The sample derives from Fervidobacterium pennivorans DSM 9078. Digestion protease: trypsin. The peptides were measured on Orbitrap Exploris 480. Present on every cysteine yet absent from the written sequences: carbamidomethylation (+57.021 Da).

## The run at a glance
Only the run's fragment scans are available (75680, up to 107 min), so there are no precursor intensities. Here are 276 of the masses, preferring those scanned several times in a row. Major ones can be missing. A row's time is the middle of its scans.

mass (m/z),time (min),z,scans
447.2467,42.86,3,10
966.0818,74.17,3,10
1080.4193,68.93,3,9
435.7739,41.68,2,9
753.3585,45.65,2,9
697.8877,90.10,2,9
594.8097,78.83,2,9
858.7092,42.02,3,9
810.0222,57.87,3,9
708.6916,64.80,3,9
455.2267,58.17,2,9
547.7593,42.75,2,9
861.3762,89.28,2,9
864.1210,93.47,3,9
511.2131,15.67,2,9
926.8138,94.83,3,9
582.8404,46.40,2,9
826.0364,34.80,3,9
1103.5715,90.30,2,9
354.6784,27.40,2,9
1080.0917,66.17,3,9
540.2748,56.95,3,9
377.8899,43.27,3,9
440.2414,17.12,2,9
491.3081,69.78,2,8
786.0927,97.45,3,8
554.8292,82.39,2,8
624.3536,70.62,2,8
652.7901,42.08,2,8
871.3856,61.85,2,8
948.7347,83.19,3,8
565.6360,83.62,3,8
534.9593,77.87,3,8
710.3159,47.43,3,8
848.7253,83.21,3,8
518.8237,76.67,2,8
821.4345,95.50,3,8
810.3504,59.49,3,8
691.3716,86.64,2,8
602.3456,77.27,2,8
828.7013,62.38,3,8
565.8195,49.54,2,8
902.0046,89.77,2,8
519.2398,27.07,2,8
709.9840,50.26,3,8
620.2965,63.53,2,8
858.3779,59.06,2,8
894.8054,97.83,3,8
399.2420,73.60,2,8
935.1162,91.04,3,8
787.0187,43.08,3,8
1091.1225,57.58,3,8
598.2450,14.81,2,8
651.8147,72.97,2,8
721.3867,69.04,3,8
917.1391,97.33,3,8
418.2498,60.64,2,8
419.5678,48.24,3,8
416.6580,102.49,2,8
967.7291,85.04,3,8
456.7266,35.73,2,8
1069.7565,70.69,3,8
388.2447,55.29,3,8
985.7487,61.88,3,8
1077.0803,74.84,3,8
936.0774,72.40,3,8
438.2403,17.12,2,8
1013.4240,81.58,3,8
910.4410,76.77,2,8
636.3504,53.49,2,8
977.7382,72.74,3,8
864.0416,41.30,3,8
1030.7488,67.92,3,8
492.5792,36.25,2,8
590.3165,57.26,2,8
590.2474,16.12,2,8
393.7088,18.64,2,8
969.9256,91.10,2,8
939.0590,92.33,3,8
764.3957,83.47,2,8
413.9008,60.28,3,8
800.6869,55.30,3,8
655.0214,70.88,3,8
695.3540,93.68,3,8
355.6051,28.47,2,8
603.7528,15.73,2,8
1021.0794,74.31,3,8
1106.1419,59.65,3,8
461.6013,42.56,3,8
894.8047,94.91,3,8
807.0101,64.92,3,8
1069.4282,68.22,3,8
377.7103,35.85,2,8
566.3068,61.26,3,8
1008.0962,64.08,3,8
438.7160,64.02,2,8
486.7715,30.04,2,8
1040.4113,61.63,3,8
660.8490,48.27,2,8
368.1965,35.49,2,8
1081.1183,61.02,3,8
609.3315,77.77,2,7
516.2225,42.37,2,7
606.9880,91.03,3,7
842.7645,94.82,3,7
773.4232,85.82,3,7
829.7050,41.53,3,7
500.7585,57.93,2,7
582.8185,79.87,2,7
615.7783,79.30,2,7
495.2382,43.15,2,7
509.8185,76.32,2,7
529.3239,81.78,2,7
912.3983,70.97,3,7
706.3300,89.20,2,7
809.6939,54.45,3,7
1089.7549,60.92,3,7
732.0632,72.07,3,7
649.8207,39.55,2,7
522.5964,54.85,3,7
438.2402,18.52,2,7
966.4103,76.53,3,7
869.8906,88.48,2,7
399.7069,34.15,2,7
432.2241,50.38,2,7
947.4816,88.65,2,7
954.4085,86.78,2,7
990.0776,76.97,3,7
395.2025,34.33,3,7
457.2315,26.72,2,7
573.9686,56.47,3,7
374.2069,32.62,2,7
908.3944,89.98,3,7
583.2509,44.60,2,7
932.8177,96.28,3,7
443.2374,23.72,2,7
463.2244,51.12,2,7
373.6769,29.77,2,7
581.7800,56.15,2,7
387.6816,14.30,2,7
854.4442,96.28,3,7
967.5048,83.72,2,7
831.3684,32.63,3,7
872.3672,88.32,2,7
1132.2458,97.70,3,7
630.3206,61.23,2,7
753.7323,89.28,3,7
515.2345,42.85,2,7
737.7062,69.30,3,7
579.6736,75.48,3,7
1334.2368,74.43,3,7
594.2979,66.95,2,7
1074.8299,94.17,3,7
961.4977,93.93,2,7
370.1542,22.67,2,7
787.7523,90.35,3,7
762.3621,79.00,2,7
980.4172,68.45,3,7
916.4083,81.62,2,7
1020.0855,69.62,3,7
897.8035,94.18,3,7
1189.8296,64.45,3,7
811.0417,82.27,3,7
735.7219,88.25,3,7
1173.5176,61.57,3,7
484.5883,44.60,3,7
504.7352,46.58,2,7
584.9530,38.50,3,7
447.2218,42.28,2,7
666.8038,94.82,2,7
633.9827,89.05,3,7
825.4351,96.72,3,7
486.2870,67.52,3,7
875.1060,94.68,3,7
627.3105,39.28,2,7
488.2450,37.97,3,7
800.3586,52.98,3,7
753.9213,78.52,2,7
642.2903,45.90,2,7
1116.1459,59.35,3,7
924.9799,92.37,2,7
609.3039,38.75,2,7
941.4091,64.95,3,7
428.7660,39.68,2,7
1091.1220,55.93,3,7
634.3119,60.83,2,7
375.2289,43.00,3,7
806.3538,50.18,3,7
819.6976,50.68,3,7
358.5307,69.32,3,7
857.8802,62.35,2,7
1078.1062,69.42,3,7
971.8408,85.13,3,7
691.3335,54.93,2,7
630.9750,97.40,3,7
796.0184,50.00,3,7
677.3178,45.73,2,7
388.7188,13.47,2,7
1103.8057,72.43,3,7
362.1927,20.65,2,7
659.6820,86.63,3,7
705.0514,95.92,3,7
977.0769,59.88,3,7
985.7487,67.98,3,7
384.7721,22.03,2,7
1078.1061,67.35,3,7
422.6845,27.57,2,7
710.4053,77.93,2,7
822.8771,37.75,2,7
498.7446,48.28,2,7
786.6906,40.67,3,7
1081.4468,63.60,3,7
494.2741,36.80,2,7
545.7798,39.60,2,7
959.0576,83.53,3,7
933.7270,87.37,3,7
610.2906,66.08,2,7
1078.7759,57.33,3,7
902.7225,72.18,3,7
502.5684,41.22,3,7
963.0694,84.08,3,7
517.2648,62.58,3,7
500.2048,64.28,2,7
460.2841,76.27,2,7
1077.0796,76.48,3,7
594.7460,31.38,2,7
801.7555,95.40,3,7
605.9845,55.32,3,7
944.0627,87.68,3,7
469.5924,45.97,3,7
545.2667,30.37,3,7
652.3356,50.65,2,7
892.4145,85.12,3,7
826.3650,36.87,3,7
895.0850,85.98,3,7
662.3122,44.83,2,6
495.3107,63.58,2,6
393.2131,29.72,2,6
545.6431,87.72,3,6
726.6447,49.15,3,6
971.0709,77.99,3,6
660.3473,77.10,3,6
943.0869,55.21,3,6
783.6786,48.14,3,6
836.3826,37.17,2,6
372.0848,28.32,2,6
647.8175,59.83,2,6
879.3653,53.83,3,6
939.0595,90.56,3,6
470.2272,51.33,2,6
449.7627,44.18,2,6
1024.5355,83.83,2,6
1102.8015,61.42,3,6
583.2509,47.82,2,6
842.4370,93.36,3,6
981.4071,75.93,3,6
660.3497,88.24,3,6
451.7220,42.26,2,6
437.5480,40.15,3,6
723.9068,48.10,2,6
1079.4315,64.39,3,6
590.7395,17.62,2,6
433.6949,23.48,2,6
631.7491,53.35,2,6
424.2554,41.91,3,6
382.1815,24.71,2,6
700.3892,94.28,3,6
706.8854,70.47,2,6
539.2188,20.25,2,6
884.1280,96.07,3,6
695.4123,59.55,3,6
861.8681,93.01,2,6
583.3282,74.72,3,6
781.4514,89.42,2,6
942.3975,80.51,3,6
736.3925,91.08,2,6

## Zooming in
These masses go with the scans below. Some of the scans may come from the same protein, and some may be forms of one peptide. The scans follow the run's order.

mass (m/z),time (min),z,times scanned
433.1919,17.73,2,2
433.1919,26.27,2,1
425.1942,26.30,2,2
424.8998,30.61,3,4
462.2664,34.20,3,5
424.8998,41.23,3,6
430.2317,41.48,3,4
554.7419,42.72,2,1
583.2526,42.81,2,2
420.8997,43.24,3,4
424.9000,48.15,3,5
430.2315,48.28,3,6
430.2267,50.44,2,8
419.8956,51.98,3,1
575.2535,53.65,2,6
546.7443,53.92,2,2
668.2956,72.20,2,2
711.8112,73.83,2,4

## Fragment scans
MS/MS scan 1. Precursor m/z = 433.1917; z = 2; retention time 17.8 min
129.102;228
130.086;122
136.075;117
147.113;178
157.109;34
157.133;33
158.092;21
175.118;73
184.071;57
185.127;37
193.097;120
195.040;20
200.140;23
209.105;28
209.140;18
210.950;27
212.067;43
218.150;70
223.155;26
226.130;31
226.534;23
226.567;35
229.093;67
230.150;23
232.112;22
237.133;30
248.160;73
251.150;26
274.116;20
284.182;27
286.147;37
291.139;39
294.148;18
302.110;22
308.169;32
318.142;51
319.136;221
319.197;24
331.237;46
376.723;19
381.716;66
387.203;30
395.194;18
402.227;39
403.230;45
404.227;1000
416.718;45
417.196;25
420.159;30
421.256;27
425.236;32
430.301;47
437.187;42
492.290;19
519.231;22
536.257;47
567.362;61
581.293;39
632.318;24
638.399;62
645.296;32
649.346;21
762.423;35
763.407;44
Interpreted peaks: 129.102 = y(1)-H2O, 130.086 = y(1)-NH3, 136.075 = imm(Y), 147.113 = y(1), 193.097 = a(2), 230.150 = y(2)-CH4SO, 294.148 = y(2), 395.194 = y(3), 581.293 = y(5)-CH4SO, 645.296 = y(5)
Sequence: GYSYTM[Oxidation]K
Match probability: 60%

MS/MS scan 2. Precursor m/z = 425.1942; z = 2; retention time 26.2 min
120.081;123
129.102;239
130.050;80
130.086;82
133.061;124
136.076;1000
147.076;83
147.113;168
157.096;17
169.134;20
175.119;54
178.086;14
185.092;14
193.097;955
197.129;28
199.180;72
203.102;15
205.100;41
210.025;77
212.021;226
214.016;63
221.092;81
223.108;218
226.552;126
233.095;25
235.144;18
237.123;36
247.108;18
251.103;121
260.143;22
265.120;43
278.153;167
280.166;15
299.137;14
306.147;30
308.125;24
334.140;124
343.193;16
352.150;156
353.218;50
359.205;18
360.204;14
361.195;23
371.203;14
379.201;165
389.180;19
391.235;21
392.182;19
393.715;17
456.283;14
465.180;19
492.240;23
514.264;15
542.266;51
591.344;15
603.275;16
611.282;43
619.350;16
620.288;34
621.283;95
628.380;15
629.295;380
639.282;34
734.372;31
Interpreted peaks: 129.102 = y(1)-H2O, 130.086 = y(1)-NH3, 136.076 = imm(Y), 147.113 = y(1), 193.097 = a(2), 205.100 = TM-CO internal, 221.092 = b(2), 223.108 = YS-CO internal, 233.095 = TM internal, 237.123 = YT-CO internal, 247.108 = YT-H2O internal, 251.103 = YS internal, 260.143 = y(2)-H2O, 265.120 = YT internal, 278.153 = y(2), 306.147 = y(5)-H2O 2+, 308.125 = b(3), 334.140 = SYT-H2O internal, 352.150 = SYT internal, 379.201 = y(3), 542.266 = y(4), 611.282 = y(5)-H2O, 629.295 = y(5)
Sequence: GYSYTMK
Match probability: 98%

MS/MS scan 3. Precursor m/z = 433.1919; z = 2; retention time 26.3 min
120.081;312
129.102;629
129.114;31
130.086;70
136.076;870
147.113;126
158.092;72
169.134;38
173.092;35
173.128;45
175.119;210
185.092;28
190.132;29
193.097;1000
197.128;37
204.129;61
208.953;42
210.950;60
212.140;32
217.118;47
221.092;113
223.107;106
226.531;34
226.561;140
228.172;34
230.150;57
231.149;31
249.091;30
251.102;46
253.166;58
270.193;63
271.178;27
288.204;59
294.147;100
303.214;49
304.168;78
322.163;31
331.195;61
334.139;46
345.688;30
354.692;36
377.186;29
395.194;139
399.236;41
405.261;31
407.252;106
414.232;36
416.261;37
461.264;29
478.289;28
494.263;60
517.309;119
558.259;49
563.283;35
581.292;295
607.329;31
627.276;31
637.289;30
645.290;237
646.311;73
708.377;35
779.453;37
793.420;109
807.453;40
Against scan 2, the neutral mass is about 16.00 Da heavier. Recurring here: scan 2's b(2) and y(1). Shifted by that mass: that scan's y(2) to 294.147, y(3) to 395.194, y(4) to 558.259, y(5) to 645.290.
Interpreted peaks: 129.102 = y(1)-H2O, 130.086 = y(1)-NH3, 136.076 = imm(Y), 147.113 = y(1), 193.097 = a(2), 221.092 = b(2), 223.107 = YS-CO internal, 230.150 = y(2)-CH4SO, 249.091 = TM[Oxidation] internal, 251.102 = YS internal, 294.147 = y(2), 331.195 = y(3)-CH4SO, 377.186 = y(3)-H2O, 395.194 = y(3), 494.263 = y(4)-CH4SO, 558.259 = y(4), 581.292 = y(5)-CH4SO, 627.276 = y(5)-H2O, 645.290 = y(5)
Sequence: GYSYTM[Oxidation]K
Match probability: 99%

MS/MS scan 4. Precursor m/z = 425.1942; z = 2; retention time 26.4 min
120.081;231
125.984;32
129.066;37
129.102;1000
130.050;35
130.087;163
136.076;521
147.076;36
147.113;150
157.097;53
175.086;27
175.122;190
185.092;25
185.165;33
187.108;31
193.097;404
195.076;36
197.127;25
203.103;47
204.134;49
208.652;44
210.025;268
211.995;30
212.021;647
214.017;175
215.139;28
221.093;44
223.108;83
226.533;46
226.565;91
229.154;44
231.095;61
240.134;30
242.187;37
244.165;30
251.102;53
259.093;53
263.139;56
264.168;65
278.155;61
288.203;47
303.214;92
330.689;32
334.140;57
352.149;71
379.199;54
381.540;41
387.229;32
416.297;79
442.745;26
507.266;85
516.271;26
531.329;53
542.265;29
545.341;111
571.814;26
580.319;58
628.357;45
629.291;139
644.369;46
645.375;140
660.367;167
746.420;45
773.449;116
Same precursor as scan 2 and at about the same time. The peaks in common include that scan's b(2), y(1), y(2), y(3), y(4) and y(5).
Interpreted peaks: 129.102 = y(1)-H2O, 130.087 = y(1)-NH3, 136.076 = imm(Y), 147.113 = y(1), 193.097 = a(2), 221.093 = b(2), 278.155 = y(2), 334.140 = SYT-H2O internal, 352.149 = SYT internal, 379.199 = y(3), 542.265 = y(4), 629.291 = y(5)
Sequence: GYSYTMK
Match probability: 75%

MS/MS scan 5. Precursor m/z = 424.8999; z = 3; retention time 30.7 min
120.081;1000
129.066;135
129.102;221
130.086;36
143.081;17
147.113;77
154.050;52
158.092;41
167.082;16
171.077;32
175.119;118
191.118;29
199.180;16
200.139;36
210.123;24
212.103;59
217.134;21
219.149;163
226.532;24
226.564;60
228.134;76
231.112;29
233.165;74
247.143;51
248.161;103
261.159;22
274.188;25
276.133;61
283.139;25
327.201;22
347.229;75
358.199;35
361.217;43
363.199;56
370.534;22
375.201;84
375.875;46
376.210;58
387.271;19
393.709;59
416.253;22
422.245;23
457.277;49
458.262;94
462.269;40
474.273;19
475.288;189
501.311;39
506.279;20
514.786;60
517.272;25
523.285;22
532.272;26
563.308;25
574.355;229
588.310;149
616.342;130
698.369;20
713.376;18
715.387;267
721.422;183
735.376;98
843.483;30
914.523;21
Interpreted peaks: 120.081 = imm(F), 158.092 = y(1)-NH3, 175.119 = y(1), 217.134 = a(2), 283.139 = PNA internal, 358.199 = y(5) 2+, 375.875 = y(9) 3+, 376.210 = y(9) 3+ isotope, 422.245 = y(6) 2+, 506.279 = y(8)-NH3 2+, 514.786 = y(8) 2+, 563.308 = y(9) 2+, 698.369 = y(5)-NH3, 715.387 = y(5), 843.483 = y(6), 914.523 = y(7)
Sequence: FPNAKPW[Oxidation]QIR
Match probability: 70%

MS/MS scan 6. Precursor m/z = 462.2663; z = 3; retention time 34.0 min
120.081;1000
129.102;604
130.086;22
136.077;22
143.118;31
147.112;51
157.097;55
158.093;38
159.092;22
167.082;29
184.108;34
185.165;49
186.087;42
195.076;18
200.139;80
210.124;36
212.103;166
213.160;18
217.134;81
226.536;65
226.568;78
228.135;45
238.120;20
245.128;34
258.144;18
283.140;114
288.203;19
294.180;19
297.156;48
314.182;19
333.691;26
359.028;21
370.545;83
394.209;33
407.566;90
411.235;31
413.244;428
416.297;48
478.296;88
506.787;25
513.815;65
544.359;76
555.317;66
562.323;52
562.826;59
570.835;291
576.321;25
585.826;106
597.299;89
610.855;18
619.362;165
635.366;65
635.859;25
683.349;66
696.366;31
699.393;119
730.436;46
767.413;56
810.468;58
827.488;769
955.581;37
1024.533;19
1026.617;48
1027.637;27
Interpreted peaks: 120.081 = imm(F), 129.102 = y(1)-H2O, 130.086 = y(1)-NH3, 147.112 = y(1), 158.093 = NA-CO internal, 159.092 = imm(W), 184.108 = PN-CO internal, 186.087 = NA internal, 200.139 = y(3)-NH3 2+, 212.103 = PN internal, 217.134 = a(2), 245.128 = b(2), 283.140 = PNA internal, 314.182 = NAK internal, 411.235 = PNAK internal, 413.244 = y(10) 3+, 416.297 = y(3), 478.296 = y(7) 2+, 513.815 = y(8) 2+, 544.359 = y(4), 562.323 = y(9)-NH3 2+, 562.826 = y(9)-NH3 2+ isotope, 570.835 = y(9) 2+, 610.855 = y(10)-NH3 2+, 619.362 = y(10) 2+, 730.436 = y(5), 810.468 = y(6)-NH3, 827.488 = y(6), 955.581 = y(7), 1026.617 = y(8)
Sequence: FPNAKPWQIRK
Match probability: 99%

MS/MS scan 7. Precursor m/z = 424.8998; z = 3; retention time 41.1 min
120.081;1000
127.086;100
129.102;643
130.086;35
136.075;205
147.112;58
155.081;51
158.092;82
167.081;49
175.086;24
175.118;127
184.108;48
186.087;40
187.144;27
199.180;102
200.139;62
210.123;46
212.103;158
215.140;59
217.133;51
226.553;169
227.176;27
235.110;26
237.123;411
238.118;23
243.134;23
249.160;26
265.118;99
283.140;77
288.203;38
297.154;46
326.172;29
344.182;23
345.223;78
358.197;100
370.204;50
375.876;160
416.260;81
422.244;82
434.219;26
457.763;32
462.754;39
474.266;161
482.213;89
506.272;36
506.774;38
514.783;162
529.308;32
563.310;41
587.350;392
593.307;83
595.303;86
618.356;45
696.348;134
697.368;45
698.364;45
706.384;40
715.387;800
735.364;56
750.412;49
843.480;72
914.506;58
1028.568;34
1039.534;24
Compared with scan 6, the neutral mass is about 112.10 Da lighter. Shifted by that mass, divided by the ion's charge: that scan's y(6) to 715.387 (y(5) here), y(7) to 843.480 (y(6) here), y(7) 2+ to 422.244 (y(6) 2+ here), y(8) 2+ to 457.763 (y(7) 2+ here), y(9) 2+ to 514.783 (y(8) 2+ here).
Interpreted peaks: 120.081 = imm(F), 158.092 = y(1)-NH3, 175.118 = y(1), 217.133 = a(2), 283.140 = PNA internal, 288.203 = y(2), 358.197 = y(5) 2+, 375.876 = y(9) 3+, 416.260 = y(3), 422.244 = y(6) 2+, 457.763 = y(7) 2+, 506.272 = y(8)-NH3 2+, 506.774 = y(8)-NH3 2+ isotope, 514.783 = y(8) 2+, 563.310 = y(9) 2+, 698.364 = y(5)-NH3, 715.387 = y(5), 843.480 = y(6), 1028.568 = y(8)
Sequence: FPNAKPW[Oxidation]QIR
Match probability: 70%

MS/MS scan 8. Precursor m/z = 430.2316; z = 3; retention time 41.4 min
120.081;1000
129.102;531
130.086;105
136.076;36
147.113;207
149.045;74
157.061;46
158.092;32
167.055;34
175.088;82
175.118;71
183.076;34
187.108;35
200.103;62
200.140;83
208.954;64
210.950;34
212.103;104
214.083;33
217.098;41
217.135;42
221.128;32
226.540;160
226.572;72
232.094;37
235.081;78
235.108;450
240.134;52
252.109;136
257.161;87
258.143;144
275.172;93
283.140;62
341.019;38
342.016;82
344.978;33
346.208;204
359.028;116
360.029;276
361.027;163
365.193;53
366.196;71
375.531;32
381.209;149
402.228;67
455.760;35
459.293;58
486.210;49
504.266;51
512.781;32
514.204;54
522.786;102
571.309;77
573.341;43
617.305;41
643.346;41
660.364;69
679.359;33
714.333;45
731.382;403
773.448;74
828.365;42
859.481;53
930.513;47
Against scan 6, the neutral mass is about 96.10 Da lighter. Moved by the same mass, divided by the ion's charge: scan 6's y(6) to 731.382 (y(5) here), y(7) to 859.481 (y(6) here), y(8) to 930.513 (y(7) here), y(9) 2+ to 522.786 (y(8) 2+ here), y(10) 2+ to 571.309 (y(9) 2+ here).
Interpreted peaks: 120.081 = imm(F), 158.092 = y(1)-NH3, 175.118 = y(1), 217.135 = a(2), 283.140 = PNA internal, 366.196 = y(5) 2+, 381.209 = y(9) 3+, 522.786 = y(8) 2+, 571.309 = y(9) 2+, 617.305 = y(4)-NH3, 731.382 = y(5), 859.481 = y(6), 930.513 = y(7)
Sequence: FPNAKPW[Dioxidation]QIR
Match probability: 85%

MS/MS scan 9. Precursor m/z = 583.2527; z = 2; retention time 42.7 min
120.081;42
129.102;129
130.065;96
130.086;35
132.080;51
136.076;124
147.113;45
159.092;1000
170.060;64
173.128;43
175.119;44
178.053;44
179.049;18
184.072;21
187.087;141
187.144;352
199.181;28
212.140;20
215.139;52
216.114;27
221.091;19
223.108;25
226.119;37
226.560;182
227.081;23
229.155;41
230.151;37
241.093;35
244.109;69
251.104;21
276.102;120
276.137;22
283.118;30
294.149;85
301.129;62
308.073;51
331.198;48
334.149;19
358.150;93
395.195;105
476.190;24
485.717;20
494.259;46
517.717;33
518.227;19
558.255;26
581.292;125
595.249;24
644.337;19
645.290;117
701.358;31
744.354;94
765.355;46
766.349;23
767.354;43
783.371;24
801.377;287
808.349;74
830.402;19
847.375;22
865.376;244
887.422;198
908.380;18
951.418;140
Compared with scan 3, this peptide measures about 300.12 Da heavier. The peaks in common include scan 3's y(1), y(2), y(3), y(4) and y(5).
Interpreted peaks: 129.102 = y(1)-H2O, 130.086 = y(1)-NH3, 136.076 = imm(Y), 147.113 = y(1), 159.092 = imm(W), 216.114 = GW-CO internal, 221.091 = GY internal, 223.108 = YS-CO internal, 230.151 = y(2)-CH4SO, 244.109 = GW internal, 251.104 = YS internal, 276.137 = y(2)-H2O, 283.118 = b(3)-H2O, 294.149 = y(2), 301.129 = b(3), 331.198 = y(3)-CH4SO, 358.150 = b(4), 395.195 = y(3), 494.259 = y(4)-CH4SO, 517.717 = y(8)-NH3 2+, 558.255 = y(4), 581.292 = y(5)-CH4SO, 645.290 = y(5), 744.354 = y(6)-CH4SO, 801.377 = y(7)-CH4SO, 808.349 = y(6), 847.375 = y(7)-H2O, 865.376 = y(7)
Sequence: GGWGYSYTM[Oxidation]K
Match probability: 99%

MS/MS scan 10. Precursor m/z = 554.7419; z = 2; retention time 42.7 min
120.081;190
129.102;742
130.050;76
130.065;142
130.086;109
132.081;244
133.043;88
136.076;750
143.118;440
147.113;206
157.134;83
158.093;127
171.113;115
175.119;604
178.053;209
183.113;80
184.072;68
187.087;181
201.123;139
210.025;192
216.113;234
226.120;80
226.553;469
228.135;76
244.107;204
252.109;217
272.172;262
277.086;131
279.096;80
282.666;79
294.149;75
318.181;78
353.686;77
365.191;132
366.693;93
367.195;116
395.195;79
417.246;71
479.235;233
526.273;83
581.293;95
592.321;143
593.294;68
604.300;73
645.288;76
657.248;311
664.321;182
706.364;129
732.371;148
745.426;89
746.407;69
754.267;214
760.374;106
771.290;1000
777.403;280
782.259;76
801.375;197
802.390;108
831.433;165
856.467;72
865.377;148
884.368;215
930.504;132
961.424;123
Compared with scan 9, this peptide measures about 57.02 Da lighter. Shared peaks include scan 9's y(1), y(2), y(3), y(5) and y(7). Shifted by that mass: scan 9's b(3) to 244.107 (b(2) here).
Interpreted peaks: 129.102 = y(1)-H2O, 130.086 = y(1)-NH3, 136.076 = imm(Y), 147.113 = y(1), 216.113 = a(2), 244.107 = b(2), 294.149 = y(2), 395.195 = y(3), 581.293 = y(5)-CH4SO, 645.288 = y(5), 801.375 = y(7)-CH4SO, 865.377 = y(7)
Sequence: GWGYSYTM[Oxidation]K
Match probability: 80%

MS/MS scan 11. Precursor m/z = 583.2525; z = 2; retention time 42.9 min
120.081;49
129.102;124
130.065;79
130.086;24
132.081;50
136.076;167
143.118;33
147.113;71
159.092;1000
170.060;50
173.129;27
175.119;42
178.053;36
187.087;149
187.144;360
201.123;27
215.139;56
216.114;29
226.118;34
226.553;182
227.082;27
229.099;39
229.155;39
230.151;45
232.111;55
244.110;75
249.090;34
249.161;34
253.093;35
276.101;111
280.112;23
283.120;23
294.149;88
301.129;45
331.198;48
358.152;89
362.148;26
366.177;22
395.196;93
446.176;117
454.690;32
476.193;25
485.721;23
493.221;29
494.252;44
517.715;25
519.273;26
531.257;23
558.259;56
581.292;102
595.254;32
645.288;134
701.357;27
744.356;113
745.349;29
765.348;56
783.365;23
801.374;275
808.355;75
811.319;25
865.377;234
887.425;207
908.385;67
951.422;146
The same precursor as scan 9 and at about the same time. Shared peaks include that scan's b(4), y(1), y(2), y(3), y(4), y(5), y(6) and y(7).
Interpreted peaks: 129.102 = y(1)-H2O, 130.086 = y(1)-NH3, 136.076 = imm(Y), 147.113 = y(1), 159.092 = imm(W), 230.151 = y(2)-CH4SO, 283.120 = b(3)-H2O, 294.149 = y(2), 301.129 = b(3), 331.198 = y(3)-CH4SO, 358.152 = b(4), 395.196 = y(3), 517.715 = y(8)-NH3 2+, 558.259 = y(4), 581.292 = y(5)-CH4SO, 645.288 = y(5), 744.356 = y(6)-CH4SO, 801.374 = y(7)-CH4SO, 808.355 = y(6), 865.377 = y(7)
Sequence: GGWGYSYTM[Oxidation]K
Match probability: 99%

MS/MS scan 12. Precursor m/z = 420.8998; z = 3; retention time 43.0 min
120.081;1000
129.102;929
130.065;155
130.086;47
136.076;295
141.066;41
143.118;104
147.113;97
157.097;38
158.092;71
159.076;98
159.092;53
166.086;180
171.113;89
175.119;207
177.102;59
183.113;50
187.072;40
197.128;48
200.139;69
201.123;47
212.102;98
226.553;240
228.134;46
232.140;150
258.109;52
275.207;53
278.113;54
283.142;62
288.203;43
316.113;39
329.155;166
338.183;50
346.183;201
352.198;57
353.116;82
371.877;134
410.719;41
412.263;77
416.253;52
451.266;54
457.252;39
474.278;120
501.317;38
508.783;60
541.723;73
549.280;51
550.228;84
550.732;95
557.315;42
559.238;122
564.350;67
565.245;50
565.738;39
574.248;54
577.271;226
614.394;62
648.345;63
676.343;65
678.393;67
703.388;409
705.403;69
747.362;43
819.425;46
Relative to scan 8, this peptide measures about 28.00 Da lighter. The peaks in common include that scan's y(1). Moved by the same mass, divided by the ion's charge: scan 8's y(5) to 703.388, y(5) 2+ to 352.198, y(8) 2+ to 508.783, y(9) 2+ to 557.315, y(9) 3+ to 371.877.
Interpreted peaks: 120.081 = imm(F), 158.092 = y(1)-NH3, 159.092 = imm(W), 175.119 = y(1), 283.142 = PNA internal, 288.203 = y(2), 352.198 = y(5) 2+, 371.877 = y(9) 3+, 508.783 = y(8) 2+, 557.315 = y(9) 2+, 703.388 = y(5)
Sequence: FPNAKPW[Trp->Kynurenin]QIR
Match probability: 70%

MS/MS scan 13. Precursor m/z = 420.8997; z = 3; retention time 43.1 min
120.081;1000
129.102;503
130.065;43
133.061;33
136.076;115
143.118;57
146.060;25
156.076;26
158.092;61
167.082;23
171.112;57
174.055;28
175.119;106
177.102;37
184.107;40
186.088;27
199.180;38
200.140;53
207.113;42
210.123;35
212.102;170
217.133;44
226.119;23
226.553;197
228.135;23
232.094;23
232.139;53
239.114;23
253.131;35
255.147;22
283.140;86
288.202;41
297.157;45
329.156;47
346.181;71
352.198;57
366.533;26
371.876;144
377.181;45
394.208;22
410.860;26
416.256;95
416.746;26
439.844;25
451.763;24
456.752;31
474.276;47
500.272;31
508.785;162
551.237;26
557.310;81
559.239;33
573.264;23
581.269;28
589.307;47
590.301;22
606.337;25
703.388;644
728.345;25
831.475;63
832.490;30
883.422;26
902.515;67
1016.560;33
Compared with scan 8, this peptide measures about 28.00 Da lighter. Recurring here: that scan's y(1). Moved by the same mass, divided by the ion's charge: scan 8's y(5) to 703.388, y(5) 2+ to 352.198, y(6) to 831.475, y(7) to 902.515, y(8) 2+ to 508.785.
Interpreted peaks: 120.081 = imm(F), 158.092 = y(1)-NH3, 175.119 = y(1), 184.107 = PN-CO internal, 186.088 = NA internal, 200.140 = AK internal, 212.102 = PN internal, 217.133 = a(2), 283.140 = PNA internal, 288.202 = y(2), 352.198 = y(5) 2+, 371.876 = y(9) 3+, 416.256 = y(3), 451.763 = y(7) 2+, 500.272 = y(8)-NH3 2+, 508.785 = y(8) 2+, 557.310 = y(9) 2+, 589.307 = y(4)-NH3, 606.337 = y(4), 703.388 = y(5), 831.475 = y(6), 902.515 = y(7), 1016.560 = y(8)
Sequence: FPNAKPW[Trp->Kynurenin]QIR
Match probability: 90%

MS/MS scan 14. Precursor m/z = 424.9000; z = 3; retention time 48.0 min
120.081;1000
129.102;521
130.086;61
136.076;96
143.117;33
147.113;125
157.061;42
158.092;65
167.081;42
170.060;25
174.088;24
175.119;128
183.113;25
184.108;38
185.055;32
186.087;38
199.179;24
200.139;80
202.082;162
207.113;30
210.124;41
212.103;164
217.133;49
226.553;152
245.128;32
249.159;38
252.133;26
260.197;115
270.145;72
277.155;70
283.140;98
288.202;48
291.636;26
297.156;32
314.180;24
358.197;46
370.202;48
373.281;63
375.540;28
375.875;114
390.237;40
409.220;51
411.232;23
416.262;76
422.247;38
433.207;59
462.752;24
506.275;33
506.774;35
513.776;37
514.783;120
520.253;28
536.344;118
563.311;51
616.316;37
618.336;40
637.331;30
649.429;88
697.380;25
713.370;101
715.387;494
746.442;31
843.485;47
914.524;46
Compared with scan 13, the neutral mass is about 12.00 Da heavier. The peaks in common include scan 13's y(1), y(2) and y(3). Moved by the same mass, divided by the ion's charge: scan 13's y(4) to 618.336, y(5) to 715.387, y(5) 2+ to 358.197, y(6) to 843.485, y(7) to 914.524.
Interpreted peaks: 120.081 = imm(F), 158.092 = y(1)-NH3, 175.119 = y(1), 184.108 = PN-CO internal, 186.087 = NA internal, 200.139 = AK internal, 212.103 = PN internal, 217.133 = a(2), 245.128 = b(2), 283.140 = PNA internal, 288.202 = y(2), 314.180 = NAK internal, 358.197 = y(5) 2+, 375.875 = y(9) 3+, 411.232 = PNAK internal, 416.262 = y(3), 422.247 = y(6) 2+, 506.275 = y(8)-NH3 2+, 506.774 = y(8)-NH3 2+ isotope, 514.783 = y(8) 2+, 563.311 = y(9) 2+, 618.336 = y(4), 715.387 = y(5), 843.485 = y(6), 914.524 = y(7)
Sequence: FPNAKPW[Oxidation]QIR
Match probability: 75%

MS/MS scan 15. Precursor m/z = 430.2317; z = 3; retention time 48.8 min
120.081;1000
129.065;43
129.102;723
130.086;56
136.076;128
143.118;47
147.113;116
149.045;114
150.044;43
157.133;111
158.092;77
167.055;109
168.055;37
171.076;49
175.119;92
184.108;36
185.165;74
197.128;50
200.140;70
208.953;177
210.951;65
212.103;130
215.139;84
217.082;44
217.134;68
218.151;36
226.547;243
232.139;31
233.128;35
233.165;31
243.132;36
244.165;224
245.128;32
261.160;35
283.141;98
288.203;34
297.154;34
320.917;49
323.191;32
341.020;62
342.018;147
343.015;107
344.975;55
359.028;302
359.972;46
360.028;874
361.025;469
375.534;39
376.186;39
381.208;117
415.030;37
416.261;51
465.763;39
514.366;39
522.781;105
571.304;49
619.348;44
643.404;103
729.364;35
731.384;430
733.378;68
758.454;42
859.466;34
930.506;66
The same precursor as scan 8, but 7 min later. The peaks in common include scan 8's y(1), y(5), y(6), y(7), y(8) 2+, y(9) 2+ and y(9) 3+.
Interpreted peaks: 120.081 = imm(F), 158.092 = y(1)-NH3, 175.119 = y(1), 217.134 = a(2), 245.128 = b(2), 283.141 = PNA internal, 288.203 = y(2), 381.208 = y(9) 3+, 416.261 = y(3), 465.763 = y(7) 2+, 522.781 = y(8) 2+, 571.304 = y(9) 2+, 731.384 = y(5), 859.466 = y(6), 930.506 = y(7)
Sequence: FPNAKPW[Dioxidation]QIR
Match probability: 90%

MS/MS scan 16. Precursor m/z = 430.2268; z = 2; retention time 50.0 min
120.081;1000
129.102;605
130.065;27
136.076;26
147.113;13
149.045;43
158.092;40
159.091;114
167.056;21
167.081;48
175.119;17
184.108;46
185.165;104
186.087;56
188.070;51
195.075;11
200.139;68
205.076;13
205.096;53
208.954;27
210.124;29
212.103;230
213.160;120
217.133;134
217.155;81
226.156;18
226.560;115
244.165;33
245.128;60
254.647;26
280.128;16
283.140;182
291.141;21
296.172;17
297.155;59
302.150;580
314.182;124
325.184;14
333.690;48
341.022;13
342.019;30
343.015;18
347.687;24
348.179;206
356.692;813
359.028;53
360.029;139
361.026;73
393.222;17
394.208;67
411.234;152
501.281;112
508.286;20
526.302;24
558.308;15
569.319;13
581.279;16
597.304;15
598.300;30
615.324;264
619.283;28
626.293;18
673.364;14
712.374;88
Compared with scan 6, the neutral mass is about 525.34 Da lighter. The peaks in common include that scan's b(2). Shifted by that mass, divided by the ion's charge: that scan's y(5) to 205.096 (y(1) here), y(6) to 302.150 (y(2) here), y(8) to 501.281 (y(4) here), y(10) 2+ to 356.692 (y(6) 2+ here).
Interpreted peaks: 120.081 = imm(F), 158.092 = NA-CO internal, 159.091 = imm(W), 184.108 = PN-CO internal, 186.087 = NA internal, 200.139 = AK internal, 205.096 = y(1), 212.103 = PN internal, 217.133 = a(2), 226.156 = KP internal, 245.128 = b(2), 283.140 = PNA internal, 302.150 = y(2), 314.182 = NAK internal, 348.179 = y(6)-NH3 2+, 356.692 = y(6) 2+, 411.234 = PNAK internal, 501.281 = y(4), 508.286 = PNAKP internal, 558.308 = b(5), 598.300 = y(5)-NH3, 615.324 = y(5), 712.374 = y(6)
Sequence: FPNAKPW
Match probability: 95%

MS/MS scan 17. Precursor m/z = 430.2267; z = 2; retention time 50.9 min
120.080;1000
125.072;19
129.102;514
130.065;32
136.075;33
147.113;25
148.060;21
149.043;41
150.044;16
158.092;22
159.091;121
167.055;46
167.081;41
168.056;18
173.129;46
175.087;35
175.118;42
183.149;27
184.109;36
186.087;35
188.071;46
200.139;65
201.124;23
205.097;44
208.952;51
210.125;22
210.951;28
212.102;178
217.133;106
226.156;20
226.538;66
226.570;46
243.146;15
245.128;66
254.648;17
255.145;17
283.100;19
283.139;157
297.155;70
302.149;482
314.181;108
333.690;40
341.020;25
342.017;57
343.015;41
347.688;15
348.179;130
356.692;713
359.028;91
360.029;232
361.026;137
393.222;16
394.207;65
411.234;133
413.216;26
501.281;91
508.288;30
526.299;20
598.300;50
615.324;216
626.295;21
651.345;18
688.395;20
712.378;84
The same precursor as scan 16. The peaks in common include that scan's b(2), y(1), y(2), y(4), y(5), y(6) and y(6) 2+.
Interpreted peaks: 120.080 = imm(F), 158.092 = NA-CO internal, 159.091 = imm(W), 184.109 = PN-CO internal, 186.087 = NA internal, 200.139 = AK internal, 205.097 = y(1), 212.102 = PN internal, 217.133 = a(2), 226.156 = KP internal, 245.128 = b(2), 283.139 = PNA internal, 302.149 = y(2), 314.181 = NAK internal, 348.179 = y(6)-NH3 2+, 356.692 = y(6) 2+, 411.234 = PNAK internal, 413.216 = y(3)-NH3, 501.281 = y(4), 508.288 = PNAKP internal, 598.300 = y(5)-NH3, 615.324 = y(5), 712.378 = y(6)
Sequence: FPNAKPW
Match probability: 95%

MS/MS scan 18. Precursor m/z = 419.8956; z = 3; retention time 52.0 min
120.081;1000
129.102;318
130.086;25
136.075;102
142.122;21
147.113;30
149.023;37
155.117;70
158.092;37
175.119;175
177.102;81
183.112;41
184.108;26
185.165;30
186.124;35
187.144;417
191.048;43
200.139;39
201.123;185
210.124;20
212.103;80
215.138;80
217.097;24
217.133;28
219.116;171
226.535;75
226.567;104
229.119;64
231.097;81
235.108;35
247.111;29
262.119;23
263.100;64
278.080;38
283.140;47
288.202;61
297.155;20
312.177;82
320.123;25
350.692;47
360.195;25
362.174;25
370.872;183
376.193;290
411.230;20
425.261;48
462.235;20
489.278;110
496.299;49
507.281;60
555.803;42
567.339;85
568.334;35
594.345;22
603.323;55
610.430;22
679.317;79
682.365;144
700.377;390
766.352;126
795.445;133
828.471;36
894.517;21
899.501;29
Relative to scan 13, this peptide measures about 3.01 Da lighter. Recurring here: scan 13's y(1) and y(2). Shifted by that mass, divided by the ion's charge: scan 13's y(4) to 603.323, y(5) to 700.377, y(5) 2+ to 350.692, y(6) to 828.471, y(7) to 899.501.
Interpreted peaks: 120.081 = imm(F), 158.092 = y(1)-NH3, 175.119 = y(1), 217.133 = a(2), 283.140 = PNA internal, 288.202 = y(2), 350.692 = y(5) 2+, 370.872 = y(9) 3+, 507.281 = y(8) 2+, 555.803 = y(9) 2+, 603.323 = y(4), 700.377 = y(5), 828.471 = y(6), 899.501 = y(7)
Sequence: FPNAKPWQ[Deamidated]IR
Match probability: 98%

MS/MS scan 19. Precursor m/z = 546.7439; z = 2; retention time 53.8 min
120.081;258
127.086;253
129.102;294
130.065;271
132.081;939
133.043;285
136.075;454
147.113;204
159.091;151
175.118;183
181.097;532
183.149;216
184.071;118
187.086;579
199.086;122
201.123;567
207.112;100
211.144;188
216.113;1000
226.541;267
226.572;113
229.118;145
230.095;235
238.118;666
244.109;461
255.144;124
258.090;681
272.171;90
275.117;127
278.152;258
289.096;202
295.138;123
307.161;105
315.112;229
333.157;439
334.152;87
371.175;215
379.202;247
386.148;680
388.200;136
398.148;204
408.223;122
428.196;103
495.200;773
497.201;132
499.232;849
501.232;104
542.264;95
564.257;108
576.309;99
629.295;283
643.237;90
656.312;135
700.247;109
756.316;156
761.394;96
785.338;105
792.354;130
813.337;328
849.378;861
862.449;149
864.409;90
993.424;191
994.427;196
Relative to scan 2, the neutral mass is about 243.10 Da heavier. Recurring here: scan 2's y(1), y(2), y(3), y(4) and y(5).
Interpreted peaks: 129.102 = y(1)-H2O, 136.075 = imm(Y), 147.113 = y(1), 159.091 = imm(W), 216.113 = a(2), 244.109 = b(2), 278.152 = y(2), 379.202 = y(3), 542.264 = y(4), 629.295 = y(5), 792.354 = y(6), 849.378 = y(7)
Sequence: GWGYSYTMK
Match probability: 99%

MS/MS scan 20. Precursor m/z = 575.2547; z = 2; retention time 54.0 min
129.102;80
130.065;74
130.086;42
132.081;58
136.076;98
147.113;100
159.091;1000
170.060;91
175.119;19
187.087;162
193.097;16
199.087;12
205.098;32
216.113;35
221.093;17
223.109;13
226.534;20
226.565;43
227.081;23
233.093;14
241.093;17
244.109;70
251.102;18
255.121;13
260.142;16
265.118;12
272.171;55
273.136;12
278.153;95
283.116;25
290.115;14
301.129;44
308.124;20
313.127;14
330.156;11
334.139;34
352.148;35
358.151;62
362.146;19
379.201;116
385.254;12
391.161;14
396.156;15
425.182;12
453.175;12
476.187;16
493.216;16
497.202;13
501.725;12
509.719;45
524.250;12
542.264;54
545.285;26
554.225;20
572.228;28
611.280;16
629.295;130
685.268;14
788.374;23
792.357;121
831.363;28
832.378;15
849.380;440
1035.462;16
Relative to scan 11, the neutral mass is about 16.00 Da lighter. Recurring here: scan 11's b(3), b(4) and y(1). Moved by the same mass: that scan's y(2) to 278.153, y(3) to 379.201, y(4) to 542.264, y(5) to 629.295, y(6) to 792.357.
Interpreted peaks: 129.102 = y(1)-H2O, 130.086 = y(1)-NH3, 136.076 = imm(Y), 147.113 = y(1), 159.091 = imm(W), 193.097 = GY-CO internal, 216.113 = GW-CO internal, 221.093 = GY internal, 223.109 = YS-CO internal, 233.093 = YS-H2O internal, 244.109 = GW internal, 251.102 = YS internal, 260.142 = y(2)-H2O, 265.118 = YT internal, 273.136 = a(3), 278.153 = y(2), 283.116 = b(3)-H2O, 290.115 = GYS-H2O internal, 301.129 = b(3), 308.124 = GYS internal, 330.156 = a(4), 334.139 = SYT-H2O internal, 352.148 = SYT internal, 358.151 = b(4), 379.201 = y(3), 396.156 = YTM internal, 509.719 = y(8)-NH3 2+, 524.250 = y(4)-H2O, 542.264 = y(4), 611.280 = y(5)-H2O, 629.295 = y(5), 792.357 = y(6), 831.363 = y(7)-H2O, 849.380 = y(7), 1035.462 = y(8)
Sequence: GGWGYSYTMK
Match probability: 99%

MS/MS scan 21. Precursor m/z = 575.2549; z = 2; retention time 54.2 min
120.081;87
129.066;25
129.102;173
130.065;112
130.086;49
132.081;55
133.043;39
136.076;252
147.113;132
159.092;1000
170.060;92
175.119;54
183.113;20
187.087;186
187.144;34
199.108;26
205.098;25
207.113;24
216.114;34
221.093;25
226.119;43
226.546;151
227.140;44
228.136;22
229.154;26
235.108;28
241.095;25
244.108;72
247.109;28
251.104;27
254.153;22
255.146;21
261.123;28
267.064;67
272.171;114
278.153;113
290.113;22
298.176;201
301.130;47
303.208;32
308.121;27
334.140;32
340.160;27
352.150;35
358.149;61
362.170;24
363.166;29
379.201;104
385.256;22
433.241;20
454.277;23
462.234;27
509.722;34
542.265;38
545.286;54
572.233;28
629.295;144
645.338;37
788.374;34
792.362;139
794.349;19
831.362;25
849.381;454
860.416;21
The same precursor as scan 20 and at about the same time. Recurring here: scan 20's b(4), y(1), y(2), y(3), y(4), y(5), y(6) and y(7).
Interpreted peaks: 129.102 = y(1)-H2O, 130.086 = y(1)-NH3, 136.076 = imm(Y), 147.113 = y(1), 159.092 = imm(W), 216.114 = GW-CO internal, 221.093 = GY internal, 244.108 = GW internal, 251.104 = YS internal, 261.123 = y(2)-NH3, 278.153 = y(2), 290.113 = GYS-H2O internal, 301.130 = b(3), 308.121 = GYS internal, 334.140 = SYT-H2O internal, 352.150 = SYT internal, 358.149 = b(4), 362.170 = y(3)-NH3, 379.201 = y(3), 509.722 = y(8)-NH3 2+, 542.265 = y(4), 629.295 = y(5), 792.362 = y(6), 831.362 = y(7)-H2O, 849.381 = y(7)
Sequence: GGWGYSYTMK
Match probability: 99%

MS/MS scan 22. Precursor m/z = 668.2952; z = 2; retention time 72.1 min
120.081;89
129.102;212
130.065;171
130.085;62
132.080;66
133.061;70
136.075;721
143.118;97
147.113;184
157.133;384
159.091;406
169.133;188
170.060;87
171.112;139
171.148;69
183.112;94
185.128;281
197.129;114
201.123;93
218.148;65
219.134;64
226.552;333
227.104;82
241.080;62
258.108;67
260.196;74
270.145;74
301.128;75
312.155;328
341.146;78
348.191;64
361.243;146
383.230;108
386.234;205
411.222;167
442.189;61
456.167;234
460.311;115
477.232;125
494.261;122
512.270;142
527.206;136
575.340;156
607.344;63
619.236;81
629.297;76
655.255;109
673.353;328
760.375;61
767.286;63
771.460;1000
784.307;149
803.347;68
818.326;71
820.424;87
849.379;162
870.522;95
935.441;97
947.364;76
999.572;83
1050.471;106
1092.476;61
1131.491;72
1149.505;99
Compared with scan 21, this peptide measures about 186.08 Da heavier. Recurring here: scan 21's y(1), y(5) and y(7).
Interpreted peaks: 129.102 = y(1)-H2O, 130.085 = y(1)-NH3, 136.075 = imm(Y), 147.113 = y(1), 159.091 = imm(W), 301.128 = b(3), 629.297 = y(5), 849.379 = y(7), 1092.476 = y(9), 1131.491 = y(10)-H2O, 1149.505 = y(10)
Sequence: WGGWGYSYTMK
Match probability: 95%

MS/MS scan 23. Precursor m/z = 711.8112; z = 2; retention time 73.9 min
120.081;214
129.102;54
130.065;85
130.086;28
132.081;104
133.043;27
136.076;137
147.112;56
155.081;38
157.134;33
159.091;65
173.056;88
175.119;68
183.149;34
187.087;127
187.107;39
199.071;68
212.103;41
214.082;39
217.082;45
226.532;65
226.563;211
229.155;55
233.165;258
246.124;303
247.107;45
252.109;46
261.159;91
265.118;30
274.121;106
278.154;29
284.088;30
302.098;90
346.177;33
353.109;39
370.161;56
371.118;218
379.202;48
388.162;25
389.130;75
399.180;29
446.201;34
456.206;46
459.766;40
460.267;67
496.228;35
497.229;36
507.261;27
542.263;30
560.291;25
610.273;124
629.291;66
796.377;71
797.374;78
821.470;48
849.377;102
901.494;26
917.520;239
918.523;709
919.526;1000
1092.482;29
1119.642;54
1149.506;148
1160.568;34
Compared with scan 22, this peptide measures about 87.03 Da heavier. The peaks in common include that scan's y(1), y(5), y(7), y(9) and y(10). Shifted by that mass: that scan's b(3) to 388.162 (b(4) here).
Interpreted peaks: 129.102 = y(1)-H2O, 130.086 = y(1)-NH3, 136.076 = imm(Y), 147.112 = y(1), 159.091 = imm(W), 246.124 = a(2), 274.121 = b(2), 278.154 = y(2), 379.202 = y(3), 388.162 = b(4), 542.263 = y(4), 629.291 = y(5), 849.377 = y(7), 1092.482 = y(9), 1149.506 = y(10)
Sequence: SWGGWGYSYTMK
Match probability: 99%

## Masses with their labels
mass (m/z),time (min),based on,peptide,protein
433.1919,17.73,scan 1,GYSYTM[Oxidation]K (uncertain),"fls, if the peptide is right"
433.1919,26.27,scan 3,GYSYTM[Oxidation]K,fls
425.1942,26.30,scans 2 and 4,GYSYTMK,fls
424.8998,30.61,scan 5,FPNAKPW[Oxidation]QIR (uncertain),"fls, if the peptide is right"
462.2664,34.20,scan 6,FPNAKPWQIRK,fls
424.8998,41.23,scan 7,FPNAKPW[Oxidation]QIR (uncertain),"fls, if the peptide is right"
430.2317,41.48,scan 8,FPNAKPW[Dioxidation]QIR,fls
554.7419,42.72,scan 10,GWGYSYTM[Oxidation]K (uncertain),"fls, if the peptide is right"
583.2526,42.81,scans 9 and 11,GGWGYSYTM[Oxidation]K,fls
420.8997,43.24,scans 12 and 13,FPNAKPW[Trp->Kynurenin]QIR,fls
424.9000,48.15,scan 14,FPNAKPW[Oxidation]QIR (uncertain),"fls, if the peptide is right"
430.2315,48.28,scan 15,FPNAKPW[Dioxidation]QIR,fls
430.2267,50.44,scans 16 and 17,FPNAKPW,fls
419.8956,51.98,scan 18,FPNAKPWQ[Deamidated]IR,fls
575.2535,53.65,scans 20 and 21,GGWGYSYTMK,fls
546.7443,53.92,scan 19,GWGYSYTMK,fls
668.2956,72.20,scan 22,WGGWGYSYTMK,fls
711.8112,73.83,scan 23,SWGGWGYSYTMK,fls

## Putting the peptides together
- Scans 2, 3, 6, 8, 9, 11, 13, 15, 16, 17, 18, 19, 20, 21, 22 and 23: 8 peptides of Fervidolysin (fls, Q93LQ6). These scans cover residues 295-306 and 426-436 of its 699 residues. Scans 1, 4, 5, 7, 10, 12 and 14 may belong here too.